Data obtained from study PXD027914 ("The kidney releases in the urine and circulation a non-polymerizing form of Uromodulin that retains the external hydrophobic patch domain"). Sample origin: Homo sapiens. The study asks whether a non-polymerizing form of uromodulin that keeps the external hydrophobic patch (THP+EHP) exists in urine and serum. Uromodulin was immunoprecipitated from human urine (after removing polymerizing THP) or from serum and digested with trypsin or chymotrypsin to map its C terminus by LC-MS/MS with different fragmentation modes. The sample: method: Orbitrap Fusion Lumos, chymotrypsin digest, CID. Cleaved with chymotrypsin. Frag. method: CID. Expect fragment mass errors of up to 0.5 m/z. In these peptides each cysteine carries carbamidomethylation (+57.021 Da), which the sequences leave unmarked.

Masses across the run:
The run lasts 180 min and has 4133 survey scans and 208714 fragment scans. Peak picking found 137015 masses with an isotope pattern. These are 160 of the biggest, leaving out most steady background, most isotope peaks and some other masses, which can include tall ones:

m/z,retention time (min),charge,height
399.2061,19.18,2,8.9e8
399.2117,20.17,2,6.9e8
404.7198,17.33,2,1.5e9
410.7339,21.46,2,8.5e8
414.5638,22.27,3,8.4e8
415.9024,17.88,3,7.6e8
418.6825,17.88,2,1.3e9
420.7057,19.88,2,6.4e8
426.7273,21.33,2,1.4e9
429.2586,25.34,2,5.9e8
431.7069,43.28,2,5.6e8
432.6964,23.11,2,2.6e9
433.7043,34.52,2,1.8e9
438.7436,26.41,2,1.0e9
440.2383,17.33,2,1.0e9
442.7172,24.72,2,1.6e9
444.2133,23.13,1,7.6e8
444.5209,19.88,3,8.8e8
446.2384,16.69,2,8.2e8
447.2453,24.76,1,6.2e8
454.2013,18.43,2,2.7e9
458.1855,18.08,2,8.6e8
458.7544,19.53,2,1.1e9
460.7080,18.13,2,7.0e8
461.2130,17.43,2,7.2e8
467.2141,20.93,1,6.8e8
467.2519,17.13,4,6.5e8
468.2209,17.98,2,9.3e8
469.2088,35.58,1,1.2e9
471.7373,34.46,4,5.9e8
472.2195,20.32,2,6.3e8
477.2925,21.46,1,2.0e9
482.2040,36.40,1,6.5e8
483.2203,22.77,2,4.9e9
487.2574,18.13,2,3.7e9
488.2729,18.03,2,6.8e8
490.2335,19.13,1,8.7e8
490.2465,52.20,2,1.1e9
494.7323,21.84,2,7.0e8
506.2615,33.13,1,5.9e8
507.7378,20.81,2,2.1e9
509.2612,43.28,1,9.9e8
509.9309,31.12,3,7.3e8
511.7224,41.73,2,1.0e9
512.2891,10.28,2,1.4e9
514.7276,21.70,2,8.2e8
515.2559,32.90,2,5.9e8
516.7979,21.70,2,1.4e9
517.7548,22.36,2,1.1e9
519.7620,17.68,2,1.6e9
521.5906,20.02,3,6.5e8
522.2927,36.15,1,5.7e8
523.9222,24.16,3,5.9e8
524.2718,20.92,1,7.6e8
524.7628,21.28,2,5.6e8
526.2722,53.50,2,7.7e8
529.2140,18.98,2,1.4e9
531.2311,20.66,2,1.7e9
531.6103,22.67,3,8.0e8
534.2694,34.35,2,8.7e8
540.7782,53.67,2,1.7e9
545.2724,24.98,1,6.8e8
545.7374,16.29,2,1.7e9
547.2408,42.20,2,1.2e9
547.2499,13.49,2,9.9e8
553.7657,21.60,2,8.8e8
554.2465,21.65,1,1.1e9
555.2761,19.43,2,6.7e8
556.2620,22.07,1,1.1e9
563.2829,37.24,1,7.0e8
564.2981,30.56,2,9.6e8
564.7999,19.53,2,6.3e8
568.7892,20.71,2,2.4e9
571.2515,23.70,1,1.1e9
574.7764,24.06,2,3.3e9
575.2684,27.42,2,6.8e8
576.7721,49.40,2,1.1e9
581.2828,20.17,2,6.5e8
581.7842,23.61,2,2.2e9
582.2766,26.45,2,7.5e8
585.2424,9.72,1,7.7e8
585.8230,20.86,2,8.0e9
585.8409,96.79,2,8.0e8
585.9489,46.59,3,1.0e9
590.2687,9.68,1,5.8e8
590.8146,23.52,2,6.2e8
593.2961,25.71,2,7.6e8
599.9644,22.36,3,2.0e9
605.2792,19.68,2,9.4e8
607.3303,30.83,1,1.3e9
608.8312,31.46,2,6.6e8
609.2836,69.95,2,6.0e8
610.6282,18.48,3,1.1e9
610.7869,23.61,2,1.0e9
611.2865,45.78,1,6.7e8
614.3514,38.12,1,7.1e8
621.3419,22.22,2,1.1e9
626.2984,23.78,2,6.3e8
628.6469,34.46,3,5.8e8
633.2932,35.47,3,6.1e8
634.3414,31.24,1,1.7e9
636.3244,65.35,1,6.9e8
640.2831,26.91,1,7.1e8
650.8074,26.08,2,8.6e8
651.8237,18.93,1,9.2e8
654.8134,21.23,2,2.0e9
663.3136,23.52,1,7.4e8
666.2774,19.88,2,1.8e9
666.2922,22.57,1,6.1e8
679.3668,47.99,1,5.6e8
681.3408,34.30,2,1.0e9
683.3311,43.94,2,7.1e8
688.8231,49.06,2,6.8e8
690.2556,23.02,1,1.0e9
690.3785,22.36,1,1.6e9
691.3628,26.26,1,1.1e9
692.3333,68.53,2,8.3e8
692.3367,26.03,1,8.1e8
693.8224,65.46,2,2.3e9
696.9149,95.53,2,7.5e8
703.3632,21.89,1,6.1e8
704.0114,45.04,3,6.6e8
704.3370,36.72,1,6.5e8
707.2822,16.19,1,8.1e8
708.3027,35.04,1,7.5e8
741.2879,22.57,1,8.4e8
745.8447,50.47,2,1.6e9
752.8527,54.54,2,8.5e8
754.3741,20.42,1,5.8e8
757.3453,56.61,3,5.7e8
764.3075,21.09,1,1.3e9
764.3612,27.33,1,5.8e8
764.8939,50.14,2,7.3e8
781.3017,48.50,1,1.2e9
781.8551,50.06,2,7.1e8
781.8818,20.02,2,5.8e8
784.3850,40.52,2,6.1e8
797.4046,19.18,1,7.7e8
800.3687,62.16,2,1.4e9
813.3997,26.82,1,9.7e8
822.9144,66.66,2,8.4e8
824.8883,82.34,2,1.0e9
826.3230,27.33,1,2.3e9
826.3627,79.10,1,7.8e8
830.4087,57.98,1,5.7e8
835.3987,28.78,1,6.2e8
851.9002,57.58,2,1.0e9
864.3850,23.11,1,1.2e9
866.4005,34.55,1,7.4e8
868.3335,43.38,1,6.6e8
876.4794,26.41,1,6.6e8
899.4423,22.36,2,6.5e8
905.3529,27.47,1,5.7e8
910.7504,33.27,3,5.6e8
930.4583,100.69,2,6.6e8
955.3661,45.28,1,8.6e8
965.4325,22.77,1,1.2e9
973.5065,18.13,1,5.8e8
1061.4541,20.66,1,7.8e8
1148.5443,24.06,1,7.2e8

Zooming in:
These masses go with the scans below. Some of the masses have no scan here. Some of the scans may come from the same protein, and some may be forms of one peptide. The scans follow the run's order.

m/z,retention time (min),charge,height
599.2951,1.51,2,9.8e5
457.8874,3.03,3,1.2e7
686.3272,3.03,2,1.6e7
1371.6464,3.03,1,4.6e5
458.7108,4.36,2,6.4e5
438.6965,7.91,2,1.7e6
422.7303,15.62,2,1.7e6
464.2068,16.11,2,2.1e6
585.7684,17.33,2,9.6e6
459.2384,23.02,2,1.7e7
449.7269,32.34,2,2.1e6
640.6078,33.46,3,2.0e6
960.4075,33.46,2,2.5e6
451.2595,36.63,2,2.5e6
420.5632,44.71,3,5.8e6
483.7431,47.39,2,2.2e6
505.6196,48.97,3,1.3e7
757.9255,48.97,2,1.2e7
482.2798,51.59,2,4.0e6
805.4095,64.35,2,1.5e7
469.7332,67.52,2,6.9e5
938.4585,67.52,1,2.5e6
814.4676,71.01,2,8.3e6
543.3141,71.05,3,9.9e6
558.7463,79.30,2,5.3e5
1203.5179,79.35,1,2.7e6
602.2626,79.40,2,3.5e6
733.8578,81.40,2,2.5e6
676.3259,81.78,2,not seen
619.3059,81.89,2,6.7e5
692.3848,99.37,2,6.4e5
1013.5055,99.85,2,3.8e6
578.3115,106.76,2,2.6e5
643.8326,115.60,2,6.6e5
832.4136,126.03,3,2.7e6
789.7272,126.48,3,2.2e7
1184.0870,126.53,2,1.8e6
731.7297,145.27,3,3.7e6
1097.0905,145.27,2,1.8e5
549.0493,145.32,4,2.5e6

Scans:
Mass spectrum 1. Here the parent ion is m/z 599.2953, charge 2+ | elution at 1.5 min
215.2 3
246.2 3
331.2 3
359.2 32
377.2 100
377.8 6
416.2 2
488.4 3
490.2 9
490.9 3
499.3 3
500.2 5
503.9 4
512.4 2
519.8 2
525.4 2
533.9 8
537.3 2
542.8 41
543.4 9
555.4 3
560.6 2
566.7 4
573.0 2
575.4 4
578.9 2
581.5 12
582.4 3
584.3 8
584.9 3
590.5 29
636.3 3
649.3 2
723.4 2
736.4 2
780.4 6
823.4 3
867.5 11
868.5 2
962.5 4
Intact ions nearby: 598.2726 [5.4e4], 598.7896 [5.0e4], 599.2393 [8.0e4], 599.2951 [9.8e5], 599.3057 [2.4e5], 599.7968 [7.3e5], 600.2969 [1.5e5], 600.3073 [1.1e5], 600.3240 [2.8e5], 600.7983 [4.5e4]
What it could be: {"SSRSGSSSSRSL": "confident"}
Peaks accounted for: parent-H2O++ 590.5, y9+ 867.5, b10++ 490.2, b11++ 533.9, y8+ 780.4, b10-NH3+ 962.5, y6+ 636.3, b3+ 331.2, b9+ 823.4, y10++ 512.4, y7+ 723.4, b8+ 736.4, y9+ 13C 868.5, b7+ 649.3

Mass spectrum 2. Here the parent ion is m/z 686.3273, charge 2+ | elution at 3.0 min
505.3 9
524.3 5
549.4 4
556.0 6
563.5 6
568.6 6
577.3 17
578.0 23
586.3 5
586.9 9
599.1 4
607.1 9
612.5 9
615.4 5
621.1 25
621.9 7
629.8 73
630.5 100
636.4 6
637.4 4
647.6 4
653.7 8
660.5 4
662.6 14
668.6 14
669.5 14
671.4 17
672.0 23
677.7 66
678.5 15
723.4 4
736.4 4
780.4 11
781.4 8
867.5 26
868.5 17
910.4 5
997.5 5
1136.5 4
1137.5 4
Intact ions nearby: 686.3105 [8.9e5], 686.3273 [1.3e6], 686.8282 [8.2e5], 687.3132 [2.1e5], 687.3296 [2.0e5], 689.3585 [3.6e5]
Against scan 1, this peptide measures about 174.06 Da heavier. The peaks in common include that scan's y6+, y7+, y8+ and y9+. Shifted by that mass, divided by the ion's charge: that scan's b3+ to 505.3 (b5+ here), b8+ to 910.4 (b10+ here), b9+ to 997.5 (b11+ here), b10++ to 577.3 (b12++ here), b11++ to 621.1 (b13++ here).
What it could be: {"SSSSRSGSSSSRSL": "confident"}
Peaks accounted for: parent-H2O++ 677.7, y9+ 867.5, b13++ 621.1, b12++ 577.3, y9+ 13C 868.5, y8+ 780.4, b5+ 505.3, y6+ 636.4, y11++ 556.0, b10+ 910.4, b11+ 997.5, y7+ 723.4, b8+ 736.4, y5+ 549.4, b12-NH3+ 1136.5

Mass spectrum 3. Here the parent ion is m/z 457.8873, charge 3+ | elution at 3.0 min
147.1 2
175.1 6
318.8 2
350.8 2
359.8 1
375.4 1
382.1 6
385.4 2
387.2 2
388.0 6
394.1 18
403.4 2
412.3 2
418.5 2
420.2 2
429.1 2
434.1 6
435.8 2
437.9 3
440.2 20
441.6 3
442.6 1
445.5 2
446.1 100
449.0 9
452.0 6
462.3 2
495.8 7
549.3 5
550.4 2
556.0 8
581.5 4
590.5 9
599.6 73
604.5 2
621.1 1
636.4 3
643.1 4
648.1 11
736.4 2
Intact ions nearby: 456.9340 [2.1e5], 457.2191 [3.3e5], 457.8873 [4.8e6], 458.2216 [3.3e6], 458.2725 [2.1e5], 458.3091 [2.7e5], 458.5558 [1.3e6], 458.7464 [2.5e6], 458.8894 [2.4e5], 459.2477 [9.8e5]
Same neutral mass as scan 2, at another charge and at about the same time. Shared peaks include scan 2's b8+, y5+, y6+ and y11++.
What it could be: {"SSSSRSGSSSSRSL": "confident"}
Peaks accounted for: y12++ 599.6, y12-H2O+++ 394.1, y12-H2O++ 590.5, y11++ 556.0, b2+ 175.1, y5+ 549.3, y13++ 643.1, y6+ 636.4, y4+ 462.3, y6++ 318.8, y5+ 13C 550.4, b8+ 736.4

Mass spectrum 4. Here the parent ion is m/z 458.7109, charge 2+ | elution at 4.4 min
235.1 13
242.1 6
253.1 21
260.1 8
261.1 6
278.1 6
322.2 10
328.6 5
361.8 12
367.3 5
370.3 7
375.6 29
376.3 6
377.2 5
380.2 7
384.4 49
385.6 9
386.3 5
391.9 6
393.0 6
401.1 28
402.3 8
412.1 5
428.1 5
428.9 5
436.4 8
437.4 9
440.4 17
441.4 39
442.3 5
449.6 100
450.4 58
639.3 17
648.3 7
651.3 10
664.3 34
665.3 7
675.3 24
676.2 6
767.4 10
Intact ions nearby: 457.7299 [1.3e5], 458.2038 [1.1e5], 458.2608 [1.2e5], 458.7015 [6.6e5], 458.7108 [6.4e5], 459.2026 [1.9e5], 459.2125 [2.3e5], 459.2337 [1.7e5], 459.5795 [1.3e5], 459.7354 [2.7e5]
What it could be: {"KHNCVQM": "confident"}
Peaks accounted for: parent-H2O++ 449.6, b6++ 384.4, b5+ 639.3, b6+ 767.4, y5+ 651.3, y2-H2O+ 260.1, b3+ 380.2, y2+ 278.1

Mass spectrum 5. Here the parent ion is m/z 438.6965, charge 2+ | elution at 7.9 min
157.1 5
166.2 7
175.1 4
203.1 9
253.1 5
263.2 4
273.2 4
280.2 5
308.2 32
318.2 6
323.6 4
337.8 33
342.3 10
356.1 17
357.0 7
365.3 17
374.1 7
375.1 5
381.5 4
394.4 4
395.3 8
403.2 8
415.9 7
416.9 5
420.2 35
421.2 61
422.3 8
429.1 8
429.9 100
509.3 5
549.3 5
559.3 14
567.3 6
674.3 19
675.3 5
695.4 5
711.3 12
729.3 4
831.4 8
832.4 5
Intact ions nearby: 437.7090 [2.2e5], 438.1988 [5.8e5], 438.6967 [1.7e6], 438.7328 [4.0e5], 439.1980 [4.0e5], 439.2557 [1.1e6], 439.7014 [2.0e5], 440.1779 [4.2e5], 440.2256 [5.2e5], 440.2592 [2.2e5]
What it could be: {"SDDGKAHF": "confident"}
Peaks accounted for: parent-H2O++ 429.9, y6++ 337.8, y6+ 674.3, y3-H2O+ or b7++ 356.1, y5+ 559.3, b7+ 711.3, b2+ 203.1, y7++ 395.3, y1+ 166.2, y3+ 374.1, b3+ 318.2, y6+ 13C 675.3, y5++ 280.2, a2+ 175.1

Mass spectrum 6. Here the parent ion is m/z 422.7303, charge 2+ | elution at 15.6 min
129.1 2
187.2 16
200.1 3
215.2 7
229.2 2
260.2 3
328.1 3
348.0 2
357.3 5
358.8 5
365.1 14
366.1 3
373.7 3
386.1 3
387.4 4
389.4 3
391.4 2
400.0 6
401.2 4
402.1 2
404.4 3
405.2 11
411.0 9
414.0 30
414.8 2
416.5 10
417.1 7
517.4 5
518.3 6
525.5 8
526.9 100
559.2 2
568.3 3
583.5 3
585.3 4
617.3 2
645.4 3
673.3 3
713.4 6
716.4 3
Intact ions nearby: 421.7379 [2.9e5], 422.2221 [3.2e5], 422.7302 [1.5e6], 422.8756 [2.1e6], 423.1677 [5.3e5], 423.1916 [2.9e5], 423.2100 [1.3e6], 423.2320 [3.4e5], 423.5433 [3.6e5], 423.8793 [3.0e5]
What it could be: {"AGAQQEKL": "likely", "QAQEQKL": "unlikely"}
The evidence is split between these peptides.
Peaks accounted for, taking the likeliest candidate: parent-H2O++ 414.0, b7+ 713.4, y4+ 517.4, y6++ 358.8, b6+ 585.3, y2+ 260.2, y3+ 389.4, b6-NH3+ 568.3, b4+ 328.1, y5+ 645.4, y6+ 716.4, b3+ 200.1, b2+ 129.1

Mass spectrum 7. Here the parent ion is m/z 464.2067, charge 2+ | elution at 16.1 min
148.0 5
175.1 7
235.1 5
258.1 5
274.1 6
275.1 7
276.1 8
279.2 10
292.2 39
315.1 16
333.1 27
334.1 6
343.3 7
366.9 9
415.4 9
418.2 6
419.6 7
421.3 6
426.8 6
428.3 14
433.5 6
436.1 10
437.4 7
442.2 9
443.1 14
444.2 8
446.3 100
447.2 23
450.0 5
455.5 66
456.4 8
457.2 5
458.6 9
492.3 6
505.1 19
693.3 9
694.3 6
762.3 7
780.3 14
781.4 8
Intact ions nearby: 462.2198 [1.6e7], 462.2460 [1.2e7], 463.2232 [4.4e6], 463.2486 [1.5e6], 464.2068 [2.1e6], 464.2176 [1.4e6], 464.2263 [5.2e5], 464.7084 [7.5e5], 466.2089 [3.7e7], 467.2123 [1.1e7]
What it could be: {"KESFGGSSE": "confident"}
Peaks accounted for: parent-H2O++ 455.5, b8+ 780.3, y5+ 436.1, b7+ 693.3, b8+ 13C 781.4, b8-H2O+ 762.3, y5-H2O+ 418.2, b4+ 492.3, y2+ 235.1, b2+ 258.1, y1+ 148.0

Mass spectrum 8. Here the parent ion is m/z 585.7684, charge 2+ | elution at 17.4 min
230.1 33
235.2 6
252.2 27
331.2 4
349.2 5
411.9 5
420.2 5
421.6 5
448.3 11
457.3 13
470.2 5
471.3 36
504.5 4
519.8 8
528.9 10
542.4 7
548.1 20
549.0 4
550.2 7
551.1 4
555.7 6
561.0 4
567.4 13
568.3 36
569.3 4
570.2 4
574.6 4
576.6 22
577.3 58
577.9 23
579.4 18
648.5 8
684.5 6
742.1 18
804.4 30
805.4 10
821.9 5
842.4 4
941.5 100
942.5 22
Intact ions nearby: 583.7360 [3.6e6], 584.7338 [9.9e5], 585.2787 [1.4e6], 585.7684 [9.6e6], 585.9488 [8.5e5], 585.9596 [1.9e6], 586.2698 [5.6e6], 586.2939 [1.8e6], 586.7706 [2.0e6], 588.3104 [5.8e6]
What it could be: {"GRDYSPQHPN": "confident"}
Peaks accounted for: b8+ 941.5, b8++ 471.3, y2+ 230.1, b7+ 804.4, parent-H2O++ 576.6, b8+ 13C 942.5, b5+ 579.4, b7+ 13C 805.4, b9++ 519.8, y3-H2O+ 349.2, y7++ 421.6, y7+ 842.4

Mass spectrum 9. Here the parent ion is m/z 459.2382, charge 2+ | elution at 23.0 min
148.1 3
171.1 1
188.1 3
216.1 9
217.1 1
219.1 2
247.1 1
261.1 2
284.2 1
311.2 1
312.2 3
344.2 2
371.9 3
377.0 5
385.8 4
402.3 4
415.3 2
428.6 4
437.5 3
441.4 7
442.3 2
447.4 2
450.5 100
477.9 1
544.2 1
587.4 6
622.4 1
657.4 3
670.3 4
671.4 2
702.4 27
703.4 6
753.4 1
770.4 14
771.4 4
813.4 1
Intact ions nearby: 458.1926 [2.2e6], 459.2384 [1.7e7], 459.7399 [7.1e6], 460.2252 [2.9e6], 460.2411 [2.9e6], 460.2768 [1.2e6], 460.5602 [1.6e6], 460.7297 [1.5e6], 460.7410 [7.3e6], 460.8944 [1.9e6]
What it could be: {"NTDGRLLE": "confident"}
Peaks accounted for: parent-H2O++ 450.5, y6+ 702.4, b7+ 770.4, b2+ 216.1, y5+ 587.4, y6+ 13C 703.4, y7++ 402.3, b7++ 385.8, b7+ 13C 771.4, y1+ 148.1, a2+ 188.1, b6+ 657.4, y2+ 261.1, b5+ 544.2

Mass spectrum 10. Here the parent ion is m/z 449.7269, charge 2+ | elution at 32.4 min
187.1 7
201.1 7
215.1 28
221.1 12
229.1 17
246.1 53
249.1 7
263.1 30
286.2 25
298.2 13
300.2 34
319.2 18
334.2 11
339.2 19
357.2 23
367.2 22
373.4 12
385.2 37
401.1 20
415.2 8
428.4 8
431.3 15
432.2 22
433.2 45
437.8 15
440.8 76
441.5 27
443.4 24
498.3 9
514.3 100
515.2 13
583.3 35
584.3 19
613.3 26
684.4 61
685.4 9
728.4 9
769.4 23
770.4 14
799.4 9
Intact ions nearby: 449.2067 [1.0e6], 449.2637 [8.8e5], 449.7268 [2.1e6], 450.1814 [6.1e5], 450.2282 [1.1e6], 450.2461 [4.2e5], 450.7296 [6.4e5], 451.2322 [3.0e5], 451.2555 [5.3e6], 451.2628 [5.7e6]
What it could be: {"VDAVINHM": "confident"}
Peaks accounted for: y4+ 514.3, parent-H2O++ 440.8, y6+ 684.4, b4+ 385.2, b2+ 215.1, y5+ 613.3, b3+ 286.2, a4+ 357.2, b4-H2O+ 367.2, y3+ 401.1, y4+ 13C 515.2, y6+ 13C 685.4, y7+ 799.4, b5+ 498.3, a2+ 187.1

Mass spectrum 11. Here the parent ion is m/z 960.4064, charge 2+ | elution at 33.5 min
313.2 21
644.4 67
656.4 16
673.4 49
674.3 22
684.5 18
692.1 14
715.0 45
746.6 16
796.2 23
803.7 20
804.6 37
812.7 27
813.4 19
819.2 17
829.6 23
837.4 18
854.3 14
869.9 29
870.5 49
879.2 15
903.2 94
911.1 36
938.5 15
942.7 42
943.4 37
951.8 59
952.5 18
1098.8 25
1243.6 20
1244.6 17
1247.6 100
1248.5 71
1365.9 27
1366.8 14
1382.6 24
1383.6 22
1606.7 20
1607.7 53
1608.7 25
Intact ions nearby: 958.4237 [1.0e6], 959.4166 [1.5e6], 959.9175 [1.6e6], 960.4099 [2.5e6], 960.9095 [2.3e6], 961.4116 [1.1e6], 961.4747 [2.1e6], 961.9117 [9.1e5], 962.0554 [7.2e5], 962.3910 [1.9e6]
What it could be: {"DFNDGKCKTGSGDIENY": "confident"}
Peaks accounted for: y16++ 903.2, parent-H2O++ 951.8, b15-NH3+ 1607.7, y13++ 715.0, b16++ 869.9, b15-NH3+ 13C 1608.7, b13+ 1382.6, y15++ 829.6, b13+ 13C 1383.6, b15-H2O+ 1606.7, y11+ 1243.6, b7+ 837.4, b7-H2O+ 819.2, y11+ 13C 1244.6, y9-NH3+ 938.5, y8+ 854.3

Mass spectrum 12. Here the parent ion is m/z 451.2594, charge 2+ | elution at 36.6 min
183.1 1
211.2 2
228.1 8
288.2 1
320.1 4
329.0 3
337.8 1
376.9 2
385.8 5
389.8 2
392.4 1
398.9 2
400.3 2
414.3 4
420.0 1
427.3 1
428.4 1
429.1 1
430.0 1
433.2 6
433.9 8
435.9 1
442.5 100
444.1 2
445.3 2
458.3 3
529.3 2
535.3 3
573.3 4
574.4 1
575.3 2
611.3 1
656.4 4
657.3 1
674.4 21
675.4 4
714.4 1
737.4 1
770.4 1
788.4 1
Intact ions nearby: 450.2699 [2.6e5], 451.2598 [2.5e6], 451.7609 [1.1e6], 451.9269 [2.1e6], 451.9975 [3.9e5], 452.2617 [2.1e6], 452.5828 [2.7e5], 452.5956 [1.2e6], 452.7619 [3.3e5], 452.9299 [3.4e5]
What it could be: {"LNTDGRLL": "confident"}
Peaks accounted for: parent-H2O++ 442.5, y6+ 674.4, b2+ 228.1, y5+ 573.3, y6+ 13C 675.4, y6-H2O+ 656.4, y4+ 458.3, y5+ 13C 574.4

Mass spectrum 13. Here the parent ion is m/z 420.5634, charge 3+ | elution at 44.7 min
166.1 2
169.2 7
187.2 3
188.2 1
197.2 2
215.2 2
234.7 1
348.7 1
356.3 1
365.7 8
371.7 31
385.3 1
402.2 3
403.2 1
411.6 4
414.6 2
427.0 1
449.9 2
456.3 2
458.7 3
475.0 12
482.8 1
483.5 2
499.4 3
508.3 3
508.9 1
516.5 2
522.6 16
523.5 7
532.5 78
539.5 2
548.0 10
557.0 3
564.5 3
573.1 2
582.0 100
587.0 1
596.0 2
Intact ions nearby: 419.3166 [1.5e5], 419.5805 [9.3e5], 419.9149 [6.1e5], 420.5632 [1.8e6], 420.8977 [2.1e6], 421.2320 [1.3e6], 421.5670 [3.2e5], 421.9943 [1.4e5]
What it could be: {"PVDRVERLEF": "confident"}
Peaks accounted for: y9++ 582.0, y8++ 532.5, y7++ 475.0, b9++ 548.0, b9+++ 365.7, a2+ 169.2, y4+ 564.5, b2+ 197.2

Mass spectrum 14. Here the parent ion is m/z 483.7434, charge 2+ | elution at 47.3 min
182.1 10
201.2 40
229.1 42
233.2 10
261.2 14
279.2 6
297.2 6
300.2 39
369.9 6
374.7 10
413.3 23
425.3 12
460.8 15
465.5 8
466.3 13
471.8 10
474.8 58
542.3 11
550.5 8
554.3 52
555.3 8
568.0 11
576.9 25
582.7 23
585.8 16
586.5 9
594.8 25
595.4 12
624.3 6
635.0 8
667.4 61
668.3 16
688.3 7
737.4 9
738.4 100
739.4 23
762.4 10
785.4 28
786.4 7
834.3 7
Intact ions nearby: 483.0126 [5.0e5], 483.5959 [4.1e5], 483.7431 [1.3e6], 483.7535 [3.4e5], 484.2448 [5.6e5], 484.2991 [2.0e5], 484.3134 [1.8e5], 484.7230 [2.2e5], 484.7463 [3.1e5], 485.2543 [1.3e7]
What it could be: {"DLALEKDY": "confident"}
Peaks accounted for: y6+ 738.4, y5+ 667.4, parent-H2O++ 474.8, y4+ 554.3, b2+ 229.1, a2+ 201.2, b3+ 300.2, b7+ 785.4, b4+ 413.3, y6+ 13C 739.4, y5+ 13C 668.3, y3+ 425.3, b5+ 542.3, y1+ 182.1, y4+ 13C 555.3, y7-NH3+ 834.3, b7+ 13C 786.4, y6++ 369.9, y2+ 297.2, y2-H2O+ 279.2

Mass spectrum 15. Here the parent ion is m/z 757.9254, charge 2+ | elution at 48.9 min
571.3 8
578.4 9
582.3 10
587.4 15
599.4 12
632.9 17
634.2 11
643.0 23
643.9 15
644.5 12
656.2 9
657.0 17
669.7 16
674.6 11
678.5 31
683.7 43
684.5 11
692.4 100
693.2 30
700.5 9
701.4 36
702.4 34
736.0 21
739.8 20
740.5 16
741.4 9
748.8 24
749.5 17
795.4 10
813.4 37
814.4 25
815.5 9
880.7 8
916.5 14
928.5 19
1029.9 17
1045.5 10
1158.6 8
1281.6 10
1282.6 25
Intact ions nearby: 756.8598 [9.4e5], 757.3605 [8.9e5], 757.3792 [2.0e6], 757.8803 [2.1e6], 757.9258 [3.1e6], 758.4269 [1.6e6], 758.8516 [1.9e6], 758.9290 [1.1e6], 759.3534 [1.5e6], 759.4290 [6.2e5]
What it could be: {"VEKLETLDKNNVL": "confident"}
Peaks accounted for: b12++ 692.4, b7+ 813.4, y6+ 702.4, b7+ 13C 814.4, b11++ 643.0, b8+ 928.5, y5+ 587.4, y8+ 916.5, b5+ 599.4, y9+ 1045.5, b7-H2O+ 795.4, b5-NH3+ 582.3, b6+ 700.5, y7+ 815.5, y10+ 1158.6, a5+ 571.3

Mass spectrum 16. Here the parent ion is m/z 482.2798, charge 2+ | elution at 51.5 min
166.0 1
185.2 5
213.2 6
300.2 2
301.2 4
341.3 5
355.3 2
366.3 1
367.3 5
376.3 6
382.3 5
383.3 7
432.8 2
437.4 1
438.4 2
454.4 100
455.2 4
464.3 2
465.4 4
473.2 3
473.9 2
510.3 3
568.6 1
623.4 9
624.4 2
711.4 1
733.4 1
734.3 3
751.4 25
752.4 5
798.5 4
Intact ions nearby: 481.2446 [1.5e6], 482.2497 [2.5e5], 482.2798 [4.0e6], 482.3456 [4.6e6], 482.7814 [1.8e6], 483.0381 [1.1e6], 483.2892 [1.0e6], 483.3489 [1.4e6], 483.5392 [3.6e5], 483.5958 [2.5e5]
What it could be: {"VIQLKESF": "confident"}
Peaks accounted for: b4+ 454.4, y6+ 751.4, y5+ 623.4, b2+ 213.2, y6++ 376.3, a2+ 185.2, b3+ 341.3, y6+ 13C 752.4, y3+ 382.3, b7+ 798.5, y6-NH3+ 734.3, y4+ 510.3, y5+ 13C 624.4, y6-H2O+ 733.4

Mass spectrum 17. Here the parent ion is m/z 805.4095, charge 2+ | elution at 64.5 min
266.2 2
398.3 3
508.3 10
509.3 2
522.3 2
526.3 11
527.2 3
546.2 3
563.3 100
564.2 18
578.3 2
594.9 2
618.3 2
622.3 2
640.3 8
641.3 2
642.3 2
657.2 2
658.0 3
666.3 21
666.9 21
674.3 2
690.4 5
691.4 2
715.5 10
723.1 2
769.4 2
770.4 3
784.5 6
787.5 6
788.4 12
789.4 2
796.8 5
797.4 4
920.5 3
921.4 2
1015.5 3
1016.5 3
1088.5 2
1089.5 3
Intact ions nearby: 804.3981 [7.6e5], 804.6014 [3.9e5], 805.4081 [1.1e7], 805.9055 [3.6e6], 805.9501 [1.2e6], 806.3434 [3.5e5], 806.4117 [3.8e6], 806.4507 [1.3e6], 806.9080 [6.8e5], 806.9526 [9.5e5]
What it could be: unidentified

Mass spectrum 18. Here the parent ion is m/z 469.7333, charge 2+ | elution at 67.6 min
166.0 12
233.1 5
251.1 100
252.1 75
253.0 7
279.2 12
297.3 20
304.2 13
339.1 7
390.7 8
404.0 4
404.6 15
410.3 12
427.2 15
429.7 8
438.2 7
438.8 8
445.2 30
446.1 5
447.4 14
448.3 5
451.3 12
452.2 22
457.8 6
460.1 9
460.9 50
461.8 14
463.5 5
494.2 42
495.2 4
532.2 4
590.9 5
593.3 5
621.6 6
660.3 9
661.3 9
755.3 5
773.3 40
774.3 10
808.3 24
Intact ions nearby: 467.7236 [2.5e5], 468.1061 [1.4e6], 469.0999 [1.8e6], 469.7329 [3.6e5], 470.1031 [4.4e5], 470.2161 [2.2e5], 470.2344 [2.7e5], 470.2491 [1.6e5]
What it could be: {"GSGGSVSQLF": "confident"}
Peaks accounted for: parent-H2O++ 460.9, y4+ 494.2, b9+ 773.3, b6+ 445.2, b6-H2O+ 427.2, y1+ 166.0, y2+ 279.2, b9+ 13C 774.3, b8+ 660.3, b6+ 13C 446.1, b9-H2O+ 755.3, y5+ 593.3, y4+ 13C 495.2, b7+ 532.2

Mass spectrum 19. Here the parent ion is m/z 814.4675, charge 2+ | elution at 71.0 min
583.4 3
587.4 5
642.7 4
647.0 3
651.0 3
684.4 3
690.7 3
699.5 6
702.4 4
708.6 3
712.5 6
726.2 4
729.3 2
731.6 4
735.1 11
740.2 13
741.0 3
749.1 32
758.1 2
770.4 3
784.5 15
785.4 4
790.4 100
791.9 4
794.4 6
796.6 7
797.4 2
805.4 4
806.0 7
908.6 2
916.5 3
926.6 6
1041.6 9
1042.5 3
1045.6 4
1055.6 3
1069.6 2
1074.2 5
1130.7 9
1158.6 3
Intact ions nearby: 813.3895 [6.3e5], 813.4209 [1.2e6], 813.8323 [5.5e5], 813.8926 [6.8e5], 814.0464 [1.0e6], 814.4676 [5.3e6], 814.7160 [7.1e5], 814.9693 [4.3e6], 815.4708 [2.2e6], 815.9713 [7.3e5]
Compared with scan 15, the neutral mass is about 113.08 Da heavier. Shared peaks include scan 15's y5+, y6+, y8+, y9+ and y10+. Moved by the same mass: that scan's b5+ to 712.5 (b6+ here), b7+ to 926.6 (b8+ here), b8+ to 1041.6 (b9+ here).
What it could be: {"LVEKLETLDKNNVL": "confident"}
Peaks accounted for: b13++ or y13-H2O++ 749.1, b9+ 1041.6, b8+ 926.6, b6+ 712.5, y5+ 587.4, y6+ 702.4, y9+ 1045.6, y8+ 916.5, y10+ 1158.6, b9+ 13C 1042.5, b5+ 583.4, b8-H2O+ 908.6

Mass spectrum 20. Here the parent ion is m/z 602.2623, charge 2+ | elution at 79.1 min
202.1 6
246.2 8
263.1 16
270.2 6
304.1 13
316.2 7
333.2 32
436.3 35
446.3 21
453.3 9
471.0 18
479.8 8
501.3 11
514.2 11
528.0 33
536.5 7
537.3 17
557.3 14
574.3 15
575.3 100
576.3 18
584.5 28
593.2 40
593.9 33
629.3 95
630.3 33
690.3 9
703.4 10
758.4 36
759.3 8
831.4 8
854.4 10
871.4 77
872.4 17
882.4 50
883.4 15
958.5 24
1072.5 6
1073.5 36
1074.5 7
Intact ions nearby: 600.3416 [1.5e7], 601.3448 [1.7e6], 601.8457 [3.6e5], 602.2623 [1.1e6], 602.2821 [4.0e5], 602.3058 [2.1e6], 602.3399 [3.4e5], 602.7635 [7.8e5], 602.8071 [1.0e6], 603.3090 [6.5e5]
What it could be: {"SSFPGVDSSSSF": "probable"}
Peaks accounted for: b6+ 575.3, y6+ 629.3, y9+ 882.4, parent-H2O++ 593.2, y6+ 13C 630.3, b6+ 13C 576.3, y9+ 13C 883.4, b6-H2O+ 557.3, b3-H2O+ 304.1, y5+ 514.2, b7+ 690.3

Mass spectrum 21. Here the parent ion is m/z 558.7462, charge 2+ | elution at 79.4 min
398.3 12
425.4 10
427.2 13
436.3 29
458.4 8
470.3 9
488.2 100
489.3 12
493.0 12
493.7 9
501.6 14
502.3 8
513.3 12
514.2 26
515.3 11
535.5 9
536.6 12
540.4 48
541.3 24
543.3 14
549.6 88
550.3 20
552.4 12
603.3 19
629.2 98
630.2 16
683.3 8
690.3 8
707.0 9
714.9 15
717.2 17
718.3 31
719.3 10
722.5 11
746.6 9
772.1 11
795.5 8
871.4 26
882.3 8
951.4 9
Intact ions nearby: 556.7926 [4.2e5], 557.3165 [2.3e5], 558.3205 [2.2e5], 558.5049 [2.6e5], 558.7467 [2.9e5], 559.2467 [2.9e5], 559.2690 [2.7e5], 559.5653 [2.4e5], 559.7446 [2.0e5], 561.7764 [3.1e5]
Compared with scan 20, this peptide measures about 87.03 Da lighter. The peaks in common include that scan's y5+, y6+ and y9+. Shifted by that mass: that scan's b6+ to 488.2 (b5+ here), b7+ to 603.3 (b6+ here).
What it could be: {"SFPGVDSSSSF": "confident"}
Peaks accounted for: b5+ 488.2, y6+ 629.2, parent-H2O++ 549.6, y5+ 514.2, b6+ 603.3, y6+ 13C 630.2, y4+ 427.2, b5+ 13C 489.3, y5+ 13C 515.3, b5-H2O+ 470.3, b10+ 951.4, b7+ 690.3, y9+ 882.3

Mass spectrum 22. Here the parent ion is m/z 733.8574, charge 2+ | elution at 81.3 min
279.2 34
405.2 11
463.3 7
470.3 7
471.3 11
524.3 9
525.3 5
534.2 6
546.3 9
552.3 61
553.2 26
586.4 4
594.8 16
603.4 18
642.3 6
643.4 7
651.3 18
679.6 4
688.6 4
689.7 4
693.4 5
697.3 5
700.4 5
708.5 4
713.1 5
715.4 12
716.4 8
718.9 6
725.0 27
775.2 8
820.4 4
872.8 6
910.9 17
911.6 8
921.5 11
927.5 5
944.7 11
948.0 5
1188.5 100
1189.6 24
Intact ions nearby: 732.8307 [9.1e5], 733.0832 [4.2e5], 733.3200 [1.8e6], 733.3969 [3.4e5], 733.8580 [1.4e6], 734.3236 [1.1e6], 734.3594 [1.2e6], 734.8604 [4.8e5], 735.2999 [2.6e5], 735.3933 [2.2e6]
What it could be: {"FNPGSRDFPAVPY": "probable"}
Peaks accounted for: b11+ 1188.5, y2+ 279.2, parent-H2O++ 725.0, b11+ 13C 1189.6, y11++ 603.4, y12-H2O++ 651.3, b8+ 921.5, y5+ 546.3, b6-NH3+ 642.3, y6+ 693.4

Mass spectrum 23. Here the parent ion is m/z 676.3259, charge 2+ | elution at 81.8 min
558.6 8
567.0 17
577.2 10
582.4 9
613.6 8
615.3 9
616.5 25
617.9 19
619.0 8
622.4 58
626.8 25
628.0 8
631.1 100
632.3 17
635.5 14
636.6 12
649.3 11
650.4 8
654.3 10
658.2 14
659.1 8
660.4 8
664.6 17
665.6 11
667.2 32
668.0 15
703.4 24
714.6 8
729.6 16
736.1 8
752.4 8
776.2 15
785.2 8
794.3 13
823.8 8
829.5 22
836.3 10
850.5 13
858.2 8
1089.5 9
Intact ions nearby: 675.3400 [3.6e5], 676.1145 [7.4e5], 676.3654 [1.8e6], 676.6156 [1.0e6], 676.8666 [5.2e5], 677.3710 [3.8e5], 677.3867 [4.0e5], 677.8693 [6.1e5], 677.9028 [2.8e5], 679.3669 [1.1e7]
What it could be: {"NSNWFPAGSKPF": "likely"}
Peaks accounted for: b5-H2O+ 631.1, parent-H2O++ 667.2, y7+ 703.4, y8+ 850.5, b5+ 649.3, b10+ 1089.5

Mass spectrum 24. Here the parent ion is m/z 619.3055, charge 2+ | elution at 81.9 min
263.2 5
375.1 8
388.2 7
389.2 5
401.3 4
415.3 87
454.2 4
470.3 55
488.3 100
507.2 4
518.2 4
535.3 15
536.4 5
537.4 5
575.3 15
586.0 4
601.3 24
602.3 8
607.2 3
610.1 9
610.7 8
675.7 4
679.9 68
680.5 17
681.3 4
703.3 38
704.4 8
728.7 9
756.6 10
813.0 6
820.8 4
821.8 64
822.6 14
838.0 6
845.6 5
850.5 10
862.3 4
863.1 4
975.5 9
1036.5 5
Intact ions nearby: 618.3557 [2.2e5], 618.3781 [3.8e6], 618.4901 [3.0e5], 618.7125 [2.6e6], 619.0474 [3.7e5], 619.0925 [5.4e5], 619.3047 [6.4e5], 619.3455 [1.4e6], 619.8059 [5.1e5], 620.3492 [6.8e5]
What it could be: {"SNWFPAGSKPF": "confident"}
Peaks accounted for: b9++ 488.3, y7+ 703.3, b4+ or y5+ 535.3, y8+ 850.5, b9+ 975.5, y7+ 13C 704.4, b3+ 388.2, y2+ 263.2, y9+ 1036.5, a4+ 507.2, b4-NH3+ 518.2

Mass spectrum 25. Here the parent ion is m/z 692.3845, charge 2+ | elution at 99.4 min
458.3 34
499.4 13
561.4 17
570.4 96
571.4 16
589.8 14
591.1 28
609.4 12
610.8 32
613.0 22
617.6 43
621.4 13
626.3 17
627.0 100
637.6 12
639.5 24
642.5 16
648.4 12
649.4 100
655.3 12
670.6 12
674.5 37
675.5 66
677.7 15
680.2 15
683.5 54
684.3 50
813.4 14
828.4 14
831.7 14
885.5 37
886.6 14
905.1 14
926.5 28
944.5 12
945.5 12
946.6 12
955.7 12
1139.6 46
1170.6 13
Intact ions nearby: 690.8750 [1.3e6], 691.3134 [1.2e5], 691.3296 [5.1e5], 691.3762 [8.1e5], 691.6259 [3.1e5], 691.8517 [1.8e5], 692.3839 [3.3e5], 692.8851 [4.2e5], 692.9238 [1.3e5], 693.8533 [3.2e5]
What it could be: {"NVDAVGGEALGRLL": "confident"}
Peaks accounted for: b13++ 627.0, b12++ 570.4, parent-H2O++ 683.5, b12+ 1139.6, y9+ 885.5, y4+ 458.3, b10+ 926.5, y6+ 642.5, y5+ 571.4, y9+ 13C 886.6, b9+ 813.4, y8+ 828.4, b5+ 499.4, y12+ 1170.6

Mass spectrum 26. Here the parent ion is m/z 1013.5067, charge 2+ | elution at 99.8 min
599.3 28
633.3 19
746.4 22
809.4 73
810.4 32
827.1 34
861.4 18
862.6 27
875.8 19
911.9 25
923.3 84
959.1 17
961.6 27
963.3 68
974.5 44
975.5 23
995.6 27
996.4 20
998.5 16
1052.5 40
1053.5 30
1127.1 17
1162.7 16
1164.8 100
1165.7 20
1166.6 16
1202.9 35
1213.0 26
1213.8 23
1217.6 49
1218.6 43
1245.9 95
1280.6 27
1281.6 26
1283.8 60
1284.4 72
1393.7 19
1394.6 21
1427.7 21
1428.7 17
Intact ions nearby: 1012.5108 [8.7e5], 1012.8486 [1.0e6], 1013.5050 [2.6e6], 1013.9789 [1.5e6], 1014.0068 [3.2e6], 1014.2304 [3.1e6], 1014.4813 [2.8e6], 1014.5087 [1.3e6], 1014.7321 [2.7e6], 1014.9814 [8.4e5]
What it could be: {"IYQEVIDLGGEPIKSSDY": "confident"}
Peaks accounted for: b17++ 923.3, y7+ 809.4, b11+ 1217.6, b8+ 974.5, b11+ 13C 1218.6, y10+ 1052.5, y7+ 13C 810.4, y10+ 13C 1053.5, y5+ 599.3, y9+ 995.6, y12+ 1280.6, y12+ 13C 1281.6, b8+ 13C 975.5, b6+ 746.4, b13+ 1427.7, y9+ 13C 996.4, y16++ 875.8, b5+ 633.3, y13+ 1393.7, b7+ 861.4, b13+ 13C 1428.7

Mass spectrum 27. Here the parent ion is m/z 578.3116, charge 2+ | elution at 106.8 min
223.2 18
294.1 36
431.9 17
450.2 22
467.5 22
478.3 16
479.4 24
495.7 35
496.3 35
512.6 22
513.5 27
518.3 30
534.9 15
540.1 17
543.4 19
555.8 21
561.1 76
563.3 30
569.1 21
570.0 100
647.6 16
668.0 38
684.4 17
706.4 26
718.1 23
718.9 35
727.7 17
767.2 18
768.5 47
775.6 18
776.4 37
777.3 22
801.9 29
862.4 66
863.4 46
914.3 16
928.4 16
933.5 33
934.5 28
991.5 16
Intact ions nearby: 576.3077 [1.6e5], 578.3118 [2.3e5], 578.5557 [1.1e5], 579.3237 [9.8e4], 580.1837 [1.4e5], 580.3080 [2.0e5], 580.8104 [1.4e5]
What it could be: {"NHLIDIGVAGF": "confident"}
Peaks accounted for: b8+ 862.4, b8+ 13C 863.4, y3+ 294.1, b10++ 495.7, b9+ 933.5, y6+ 563.3, b6+ 706.4, y5+ 450.2, parent-H2O++ 569.1, y2+ 223.2, b8++ 431.9, b4+ 478.3

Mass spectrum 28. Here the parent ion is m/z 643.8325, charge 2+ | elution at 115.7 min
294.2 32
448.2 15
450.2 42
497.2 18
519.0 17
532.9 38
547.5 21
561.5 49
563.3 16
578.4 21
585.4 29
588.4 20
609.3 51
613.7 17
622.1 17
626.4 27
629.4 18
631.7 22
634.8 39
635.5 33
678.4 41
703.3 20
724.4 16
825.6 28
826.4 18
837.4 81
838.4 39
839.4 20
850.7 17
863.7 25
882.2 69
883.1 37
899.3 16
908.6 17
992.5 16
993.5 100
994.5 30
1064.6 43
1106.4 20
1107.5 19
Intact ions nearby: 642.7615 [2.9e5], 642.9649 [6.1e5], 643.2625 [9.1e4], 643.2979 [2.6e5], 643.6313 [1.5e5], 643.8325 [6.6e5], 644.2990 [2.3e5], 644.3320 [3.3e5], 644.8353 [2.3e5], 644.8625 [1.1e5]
Against scan 27, this peptide measures about 131.04 Da heavier. Shared peaks include scan 27's y3+, y5+ and y6+. Moved by the same mass, divided by the ion's charge: scan 27's b4+ to 609.3 (b5+ here), b6+ to 837.4 (b7+ here), b8+ to 993.5 (b9+ here), b8++ to 497.2 (b9++ here), b9+ to 1064.6 (b10+ here).
What it could be: {"MNHLIDIGVAGF": "confident"}
Peaks accounted for: b9+ 993.5, b7+ 837.4, b5+ 609.3, b11++ 561.5, b10+ 1064.6, y5+ 450.2, y7+ 678.4, parent-H2O++ 634.8, b7+ 13C 838.4, b10++ 532.9, y3+ 294.2, b9+ 13C 994.5, y11++ 578.4, b9++ 497.2, y6+ 563.3, b6+ 724.4

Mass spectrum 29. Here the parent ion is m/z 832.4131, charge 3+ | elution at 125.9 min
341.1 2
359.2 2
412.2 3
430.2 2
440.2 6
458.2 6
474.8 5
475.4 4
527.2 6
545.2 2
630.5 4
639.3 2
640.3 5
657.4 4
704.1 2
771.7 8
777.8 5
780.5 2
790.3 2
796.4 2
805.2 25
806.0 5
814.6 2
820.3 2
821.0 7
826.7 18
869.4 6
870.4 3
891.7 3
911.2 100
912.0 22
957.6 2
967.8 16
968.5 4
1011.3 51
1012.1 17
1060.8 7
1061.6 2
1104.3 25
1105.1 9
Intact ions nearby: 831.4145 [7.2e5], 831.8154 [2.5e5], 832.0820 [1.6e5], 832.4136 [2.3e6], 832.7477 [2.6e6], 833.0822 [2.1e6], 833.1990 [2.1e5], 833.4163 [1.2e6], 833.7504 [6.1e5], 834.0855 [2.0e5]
What it could be: {"QCSVSLPDTTFPVDRVERLEF": "probable"}
Peaks accounted for: y15++ 911.2, y17++ 1011.3, y13++ 805.2, y19++ 1104.3, parent-H2O+++ 826.7, y16++ 967.8, y18++ 1060.8, b8-H2O+ 869.4, b4-NH3+ 458.2, y7++ 474.8, y10++ 630.5, b6-H2O+ 657.4, b3-NH3+ 359.2

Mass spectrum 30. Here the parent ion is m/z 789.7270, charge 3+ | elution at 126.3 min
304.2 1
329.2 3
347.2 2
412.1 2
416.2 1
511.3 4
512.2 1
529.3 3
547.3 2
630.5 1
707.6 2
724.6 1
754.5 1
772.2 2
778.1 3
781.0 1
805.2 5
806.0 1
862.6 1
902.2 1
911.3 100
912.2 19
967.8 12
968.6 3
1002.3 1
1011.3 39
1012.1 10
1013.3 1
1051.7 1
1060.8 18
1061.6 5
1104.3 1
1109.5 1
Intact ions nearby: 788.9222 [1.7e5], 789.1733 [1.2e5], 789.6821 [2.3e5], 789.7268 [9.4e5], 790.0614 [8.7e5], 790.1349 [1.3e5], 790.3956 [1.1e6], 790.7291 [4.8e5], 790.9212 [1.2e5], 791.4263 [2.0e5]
Against scan 29, the neutral mass is about 128.06 Da lighter. Shared peaks include scan 29's y13++, y15++, y16++, y17++ and y18++.
What it could be: {"CSVSLPDTTFPVDRVERLEF": "confident"}
Peaks accounted for: y15++ 911.3, y17++ 1011.3, y18++ 1060.8, y16++ 967.8, y13++ 805.2, b5-H2O+ 529.3, b3-H2O+ 329.2, b3+ 347.2

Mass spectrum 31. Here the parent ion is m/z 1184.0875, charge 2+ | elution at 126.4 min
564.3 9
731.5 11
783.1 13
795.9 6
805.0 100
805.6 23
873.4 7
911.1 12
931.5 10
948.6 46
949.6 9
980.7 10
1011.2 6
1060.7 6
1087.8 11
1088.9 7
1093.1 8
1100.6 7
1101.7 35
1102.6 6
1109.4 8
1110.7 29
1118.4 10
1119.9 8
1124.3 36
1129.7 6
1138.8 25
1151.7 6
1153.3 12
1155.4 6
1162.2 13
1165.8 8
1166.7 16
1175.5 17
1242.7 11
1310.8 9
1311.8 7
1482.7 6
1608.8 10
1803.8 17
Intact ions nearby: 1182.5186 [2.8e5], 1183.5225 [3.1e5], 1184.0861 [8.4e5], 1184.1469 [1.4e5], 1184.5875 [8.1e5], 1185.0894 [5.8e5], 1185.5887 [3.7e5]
Same neutral mass as scan 30, at another charge and at about the same time. Recurring here: that scan's y13++, y15++, y17++ and y18++.
What it could be: {"CSVSLPDTTFPVDRVERLEF": "probable"}
Peaks accounted for: y13++ 805.0, y7+ 948.6, b19++ 1101.7, b16+ 1803.8, y15++ 911.1, y10-NH3+ 1242.7, y7-NH3+ 931.5, b17++ 980.7, y13+ 1608.8, y7+ 13C 949.6, y4+ 564.3, y18++ 1060.7, y17++ 1011.2, y13-H2O++ 795.9

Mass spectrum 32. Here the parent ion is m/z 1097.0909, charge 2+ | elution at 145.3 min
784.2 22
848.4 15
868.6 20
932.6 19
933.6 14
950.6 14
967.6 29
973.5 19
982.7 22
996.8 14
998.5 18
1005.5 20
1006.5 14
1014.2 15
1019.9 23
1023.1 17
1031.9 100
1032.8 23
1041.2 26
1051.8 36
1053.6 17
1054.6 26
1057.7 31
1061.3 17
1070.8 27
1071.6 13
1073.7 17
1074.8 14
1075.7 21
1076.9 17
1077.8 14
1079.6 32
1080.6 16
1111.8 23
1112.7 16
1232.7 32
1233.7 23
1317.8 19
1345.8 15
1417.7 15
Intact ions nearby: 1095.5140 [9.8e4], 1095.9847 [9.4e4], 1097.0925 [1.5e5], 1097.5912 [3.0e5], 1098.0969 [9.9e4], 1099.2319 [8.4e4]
What it could be: {"TELDFELIKVEVKEMEKL": "probable"}
Peaks accounted for: b17++ 1031.9, y10+ 1232.7, y10+ 13C 1233.7, y8+ 1005.5, b11+ 1317.8, y11+ 1345.8, b7+ 848.4, y8+ 13C 1006.5

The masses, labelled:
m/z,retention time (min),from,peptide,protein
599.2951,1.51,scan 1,SSRSGSSSSRSL,OLFM4
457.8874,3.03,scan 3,SSSSRSGSSSSRSL,OLFM4
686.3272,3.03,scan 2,SSSSRSGSSSSRSL,OLFM4
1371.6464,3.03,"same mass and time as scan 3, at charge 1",SSSSRSGSSSSRSL,OLFM4
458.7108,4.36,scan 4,KHNCVQM,CST6
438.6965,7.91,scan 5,SDDGKAHF,AMY2A (or a close relative)
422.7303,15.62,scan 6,AGAQQEKL (uncertain),"CST6, if the peptide is right"
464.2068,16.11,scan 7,KESFGGSSE,OLFM4
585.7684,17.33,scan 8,GRDYSPQHPN,OLFM4
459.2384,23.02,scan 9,NTDGRLLE,OLFM4
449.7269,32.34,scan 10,VDAVINHM,AMY2A (or a close relative)
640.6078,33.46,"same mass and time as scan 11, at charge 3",DFNDGKCKTGSGDIENY,AMY2A (or a close relative)
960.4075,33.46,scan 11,DFNDGKCKTGSGDIENY,AMY2A (or a close relative)
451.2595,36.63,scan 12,LNTDGRLL,OLFM4
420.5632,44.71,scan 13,PVDRVERLEF,OLFM4
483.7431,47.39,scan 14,DLALEKDY,AMY2A (or a close relative)
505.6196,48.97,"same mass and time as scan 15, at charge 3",VEKLETLDKNNVL,OLFM4
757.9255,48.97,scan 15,VEKLETLDKNNVL,OLFM4
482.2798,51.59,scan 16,VIQLKESF,OLFM4
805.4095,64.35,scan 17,unassigned,-
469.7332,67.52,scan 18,GSGGSVSQLF,OLFM4
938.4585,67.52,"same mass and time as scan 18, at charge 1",GSGGSVSQLF,OLFM4
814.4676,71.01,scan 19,LVEKLETLDKNNVL,OLFM4
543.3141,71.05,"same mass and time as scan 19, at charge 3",LVEKLETLDKNNVL,OLFM4
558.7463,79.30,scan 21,SFPGVDSSSSF,OLFM4
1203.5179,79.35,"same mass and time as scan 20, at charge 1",SSFPGVDSSSSF,OLFM4
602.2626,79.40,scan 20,SSFPGVDSSSSF,OLFM4
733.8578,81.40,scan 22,FNPGSRDFPAVPY,AMY2A (or a close relative)
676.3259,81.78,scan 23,NSNWFPAGSKPF (uncertain),"AMY2A (or a close relative), if the peptide is right"
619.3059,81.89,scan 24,SNWFPAGSKPF,AMY2A (or a close relative)
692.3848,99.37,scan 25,NVDAVGGEALGRLL,HBD (or a close relative)
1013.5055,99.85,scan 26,IYQEVIDLGGEPIKSSDY,AMY2A (or a close relative)
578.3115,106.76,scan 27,NHLIDIGVAGF,AMY2A (or a close relative)
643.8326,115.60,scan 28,MNHLIDIGVAGF,AMY2A (or a close relative)
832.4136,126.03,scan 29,QCSVSLPDTTFPVDRVERLEF,OLFM4
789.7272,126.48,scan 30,CSVSLPDTTFPVDRVERLEF,OLFM4
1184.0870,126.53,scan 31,CSVSLPDTTFPVDRVERLEF,OLFM4
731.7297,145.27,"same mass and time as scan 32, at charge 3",TELDFELIKVEVKEMEKL,OLFM4
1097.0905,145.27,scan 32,TELDFELIKVEVKEMEKL,OLFM4
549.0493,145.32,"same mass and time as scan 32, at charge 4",TELDFELIKVEVKEMEKL,OLFM4

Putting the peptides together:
- Scans 1, 2, 3, 7, 8, 9, 12, 13, 15, 16, 18, 19, 20, 21, 29, 30, 31 and 32: 16 peptides of Olfactomedin-4 (OLFM4, Q6UX06). These scans cover residues 35-70, 84-104, 152-182, 197-210, 275-284 and 293-301 of its 510 residues.
- Scans 5, 10, 11, 14, 22, 24, 26, 27 and 28: 9 peptides of Pancreatic alpha-amylase (AMY2A, P04746). These scans cover residues 110-117, 134-146, 150-166, 182-189, 198-209, 234-262 and 485-492 of its 511 residues. Each could also come from a close relative. Scan 23 may belong here too.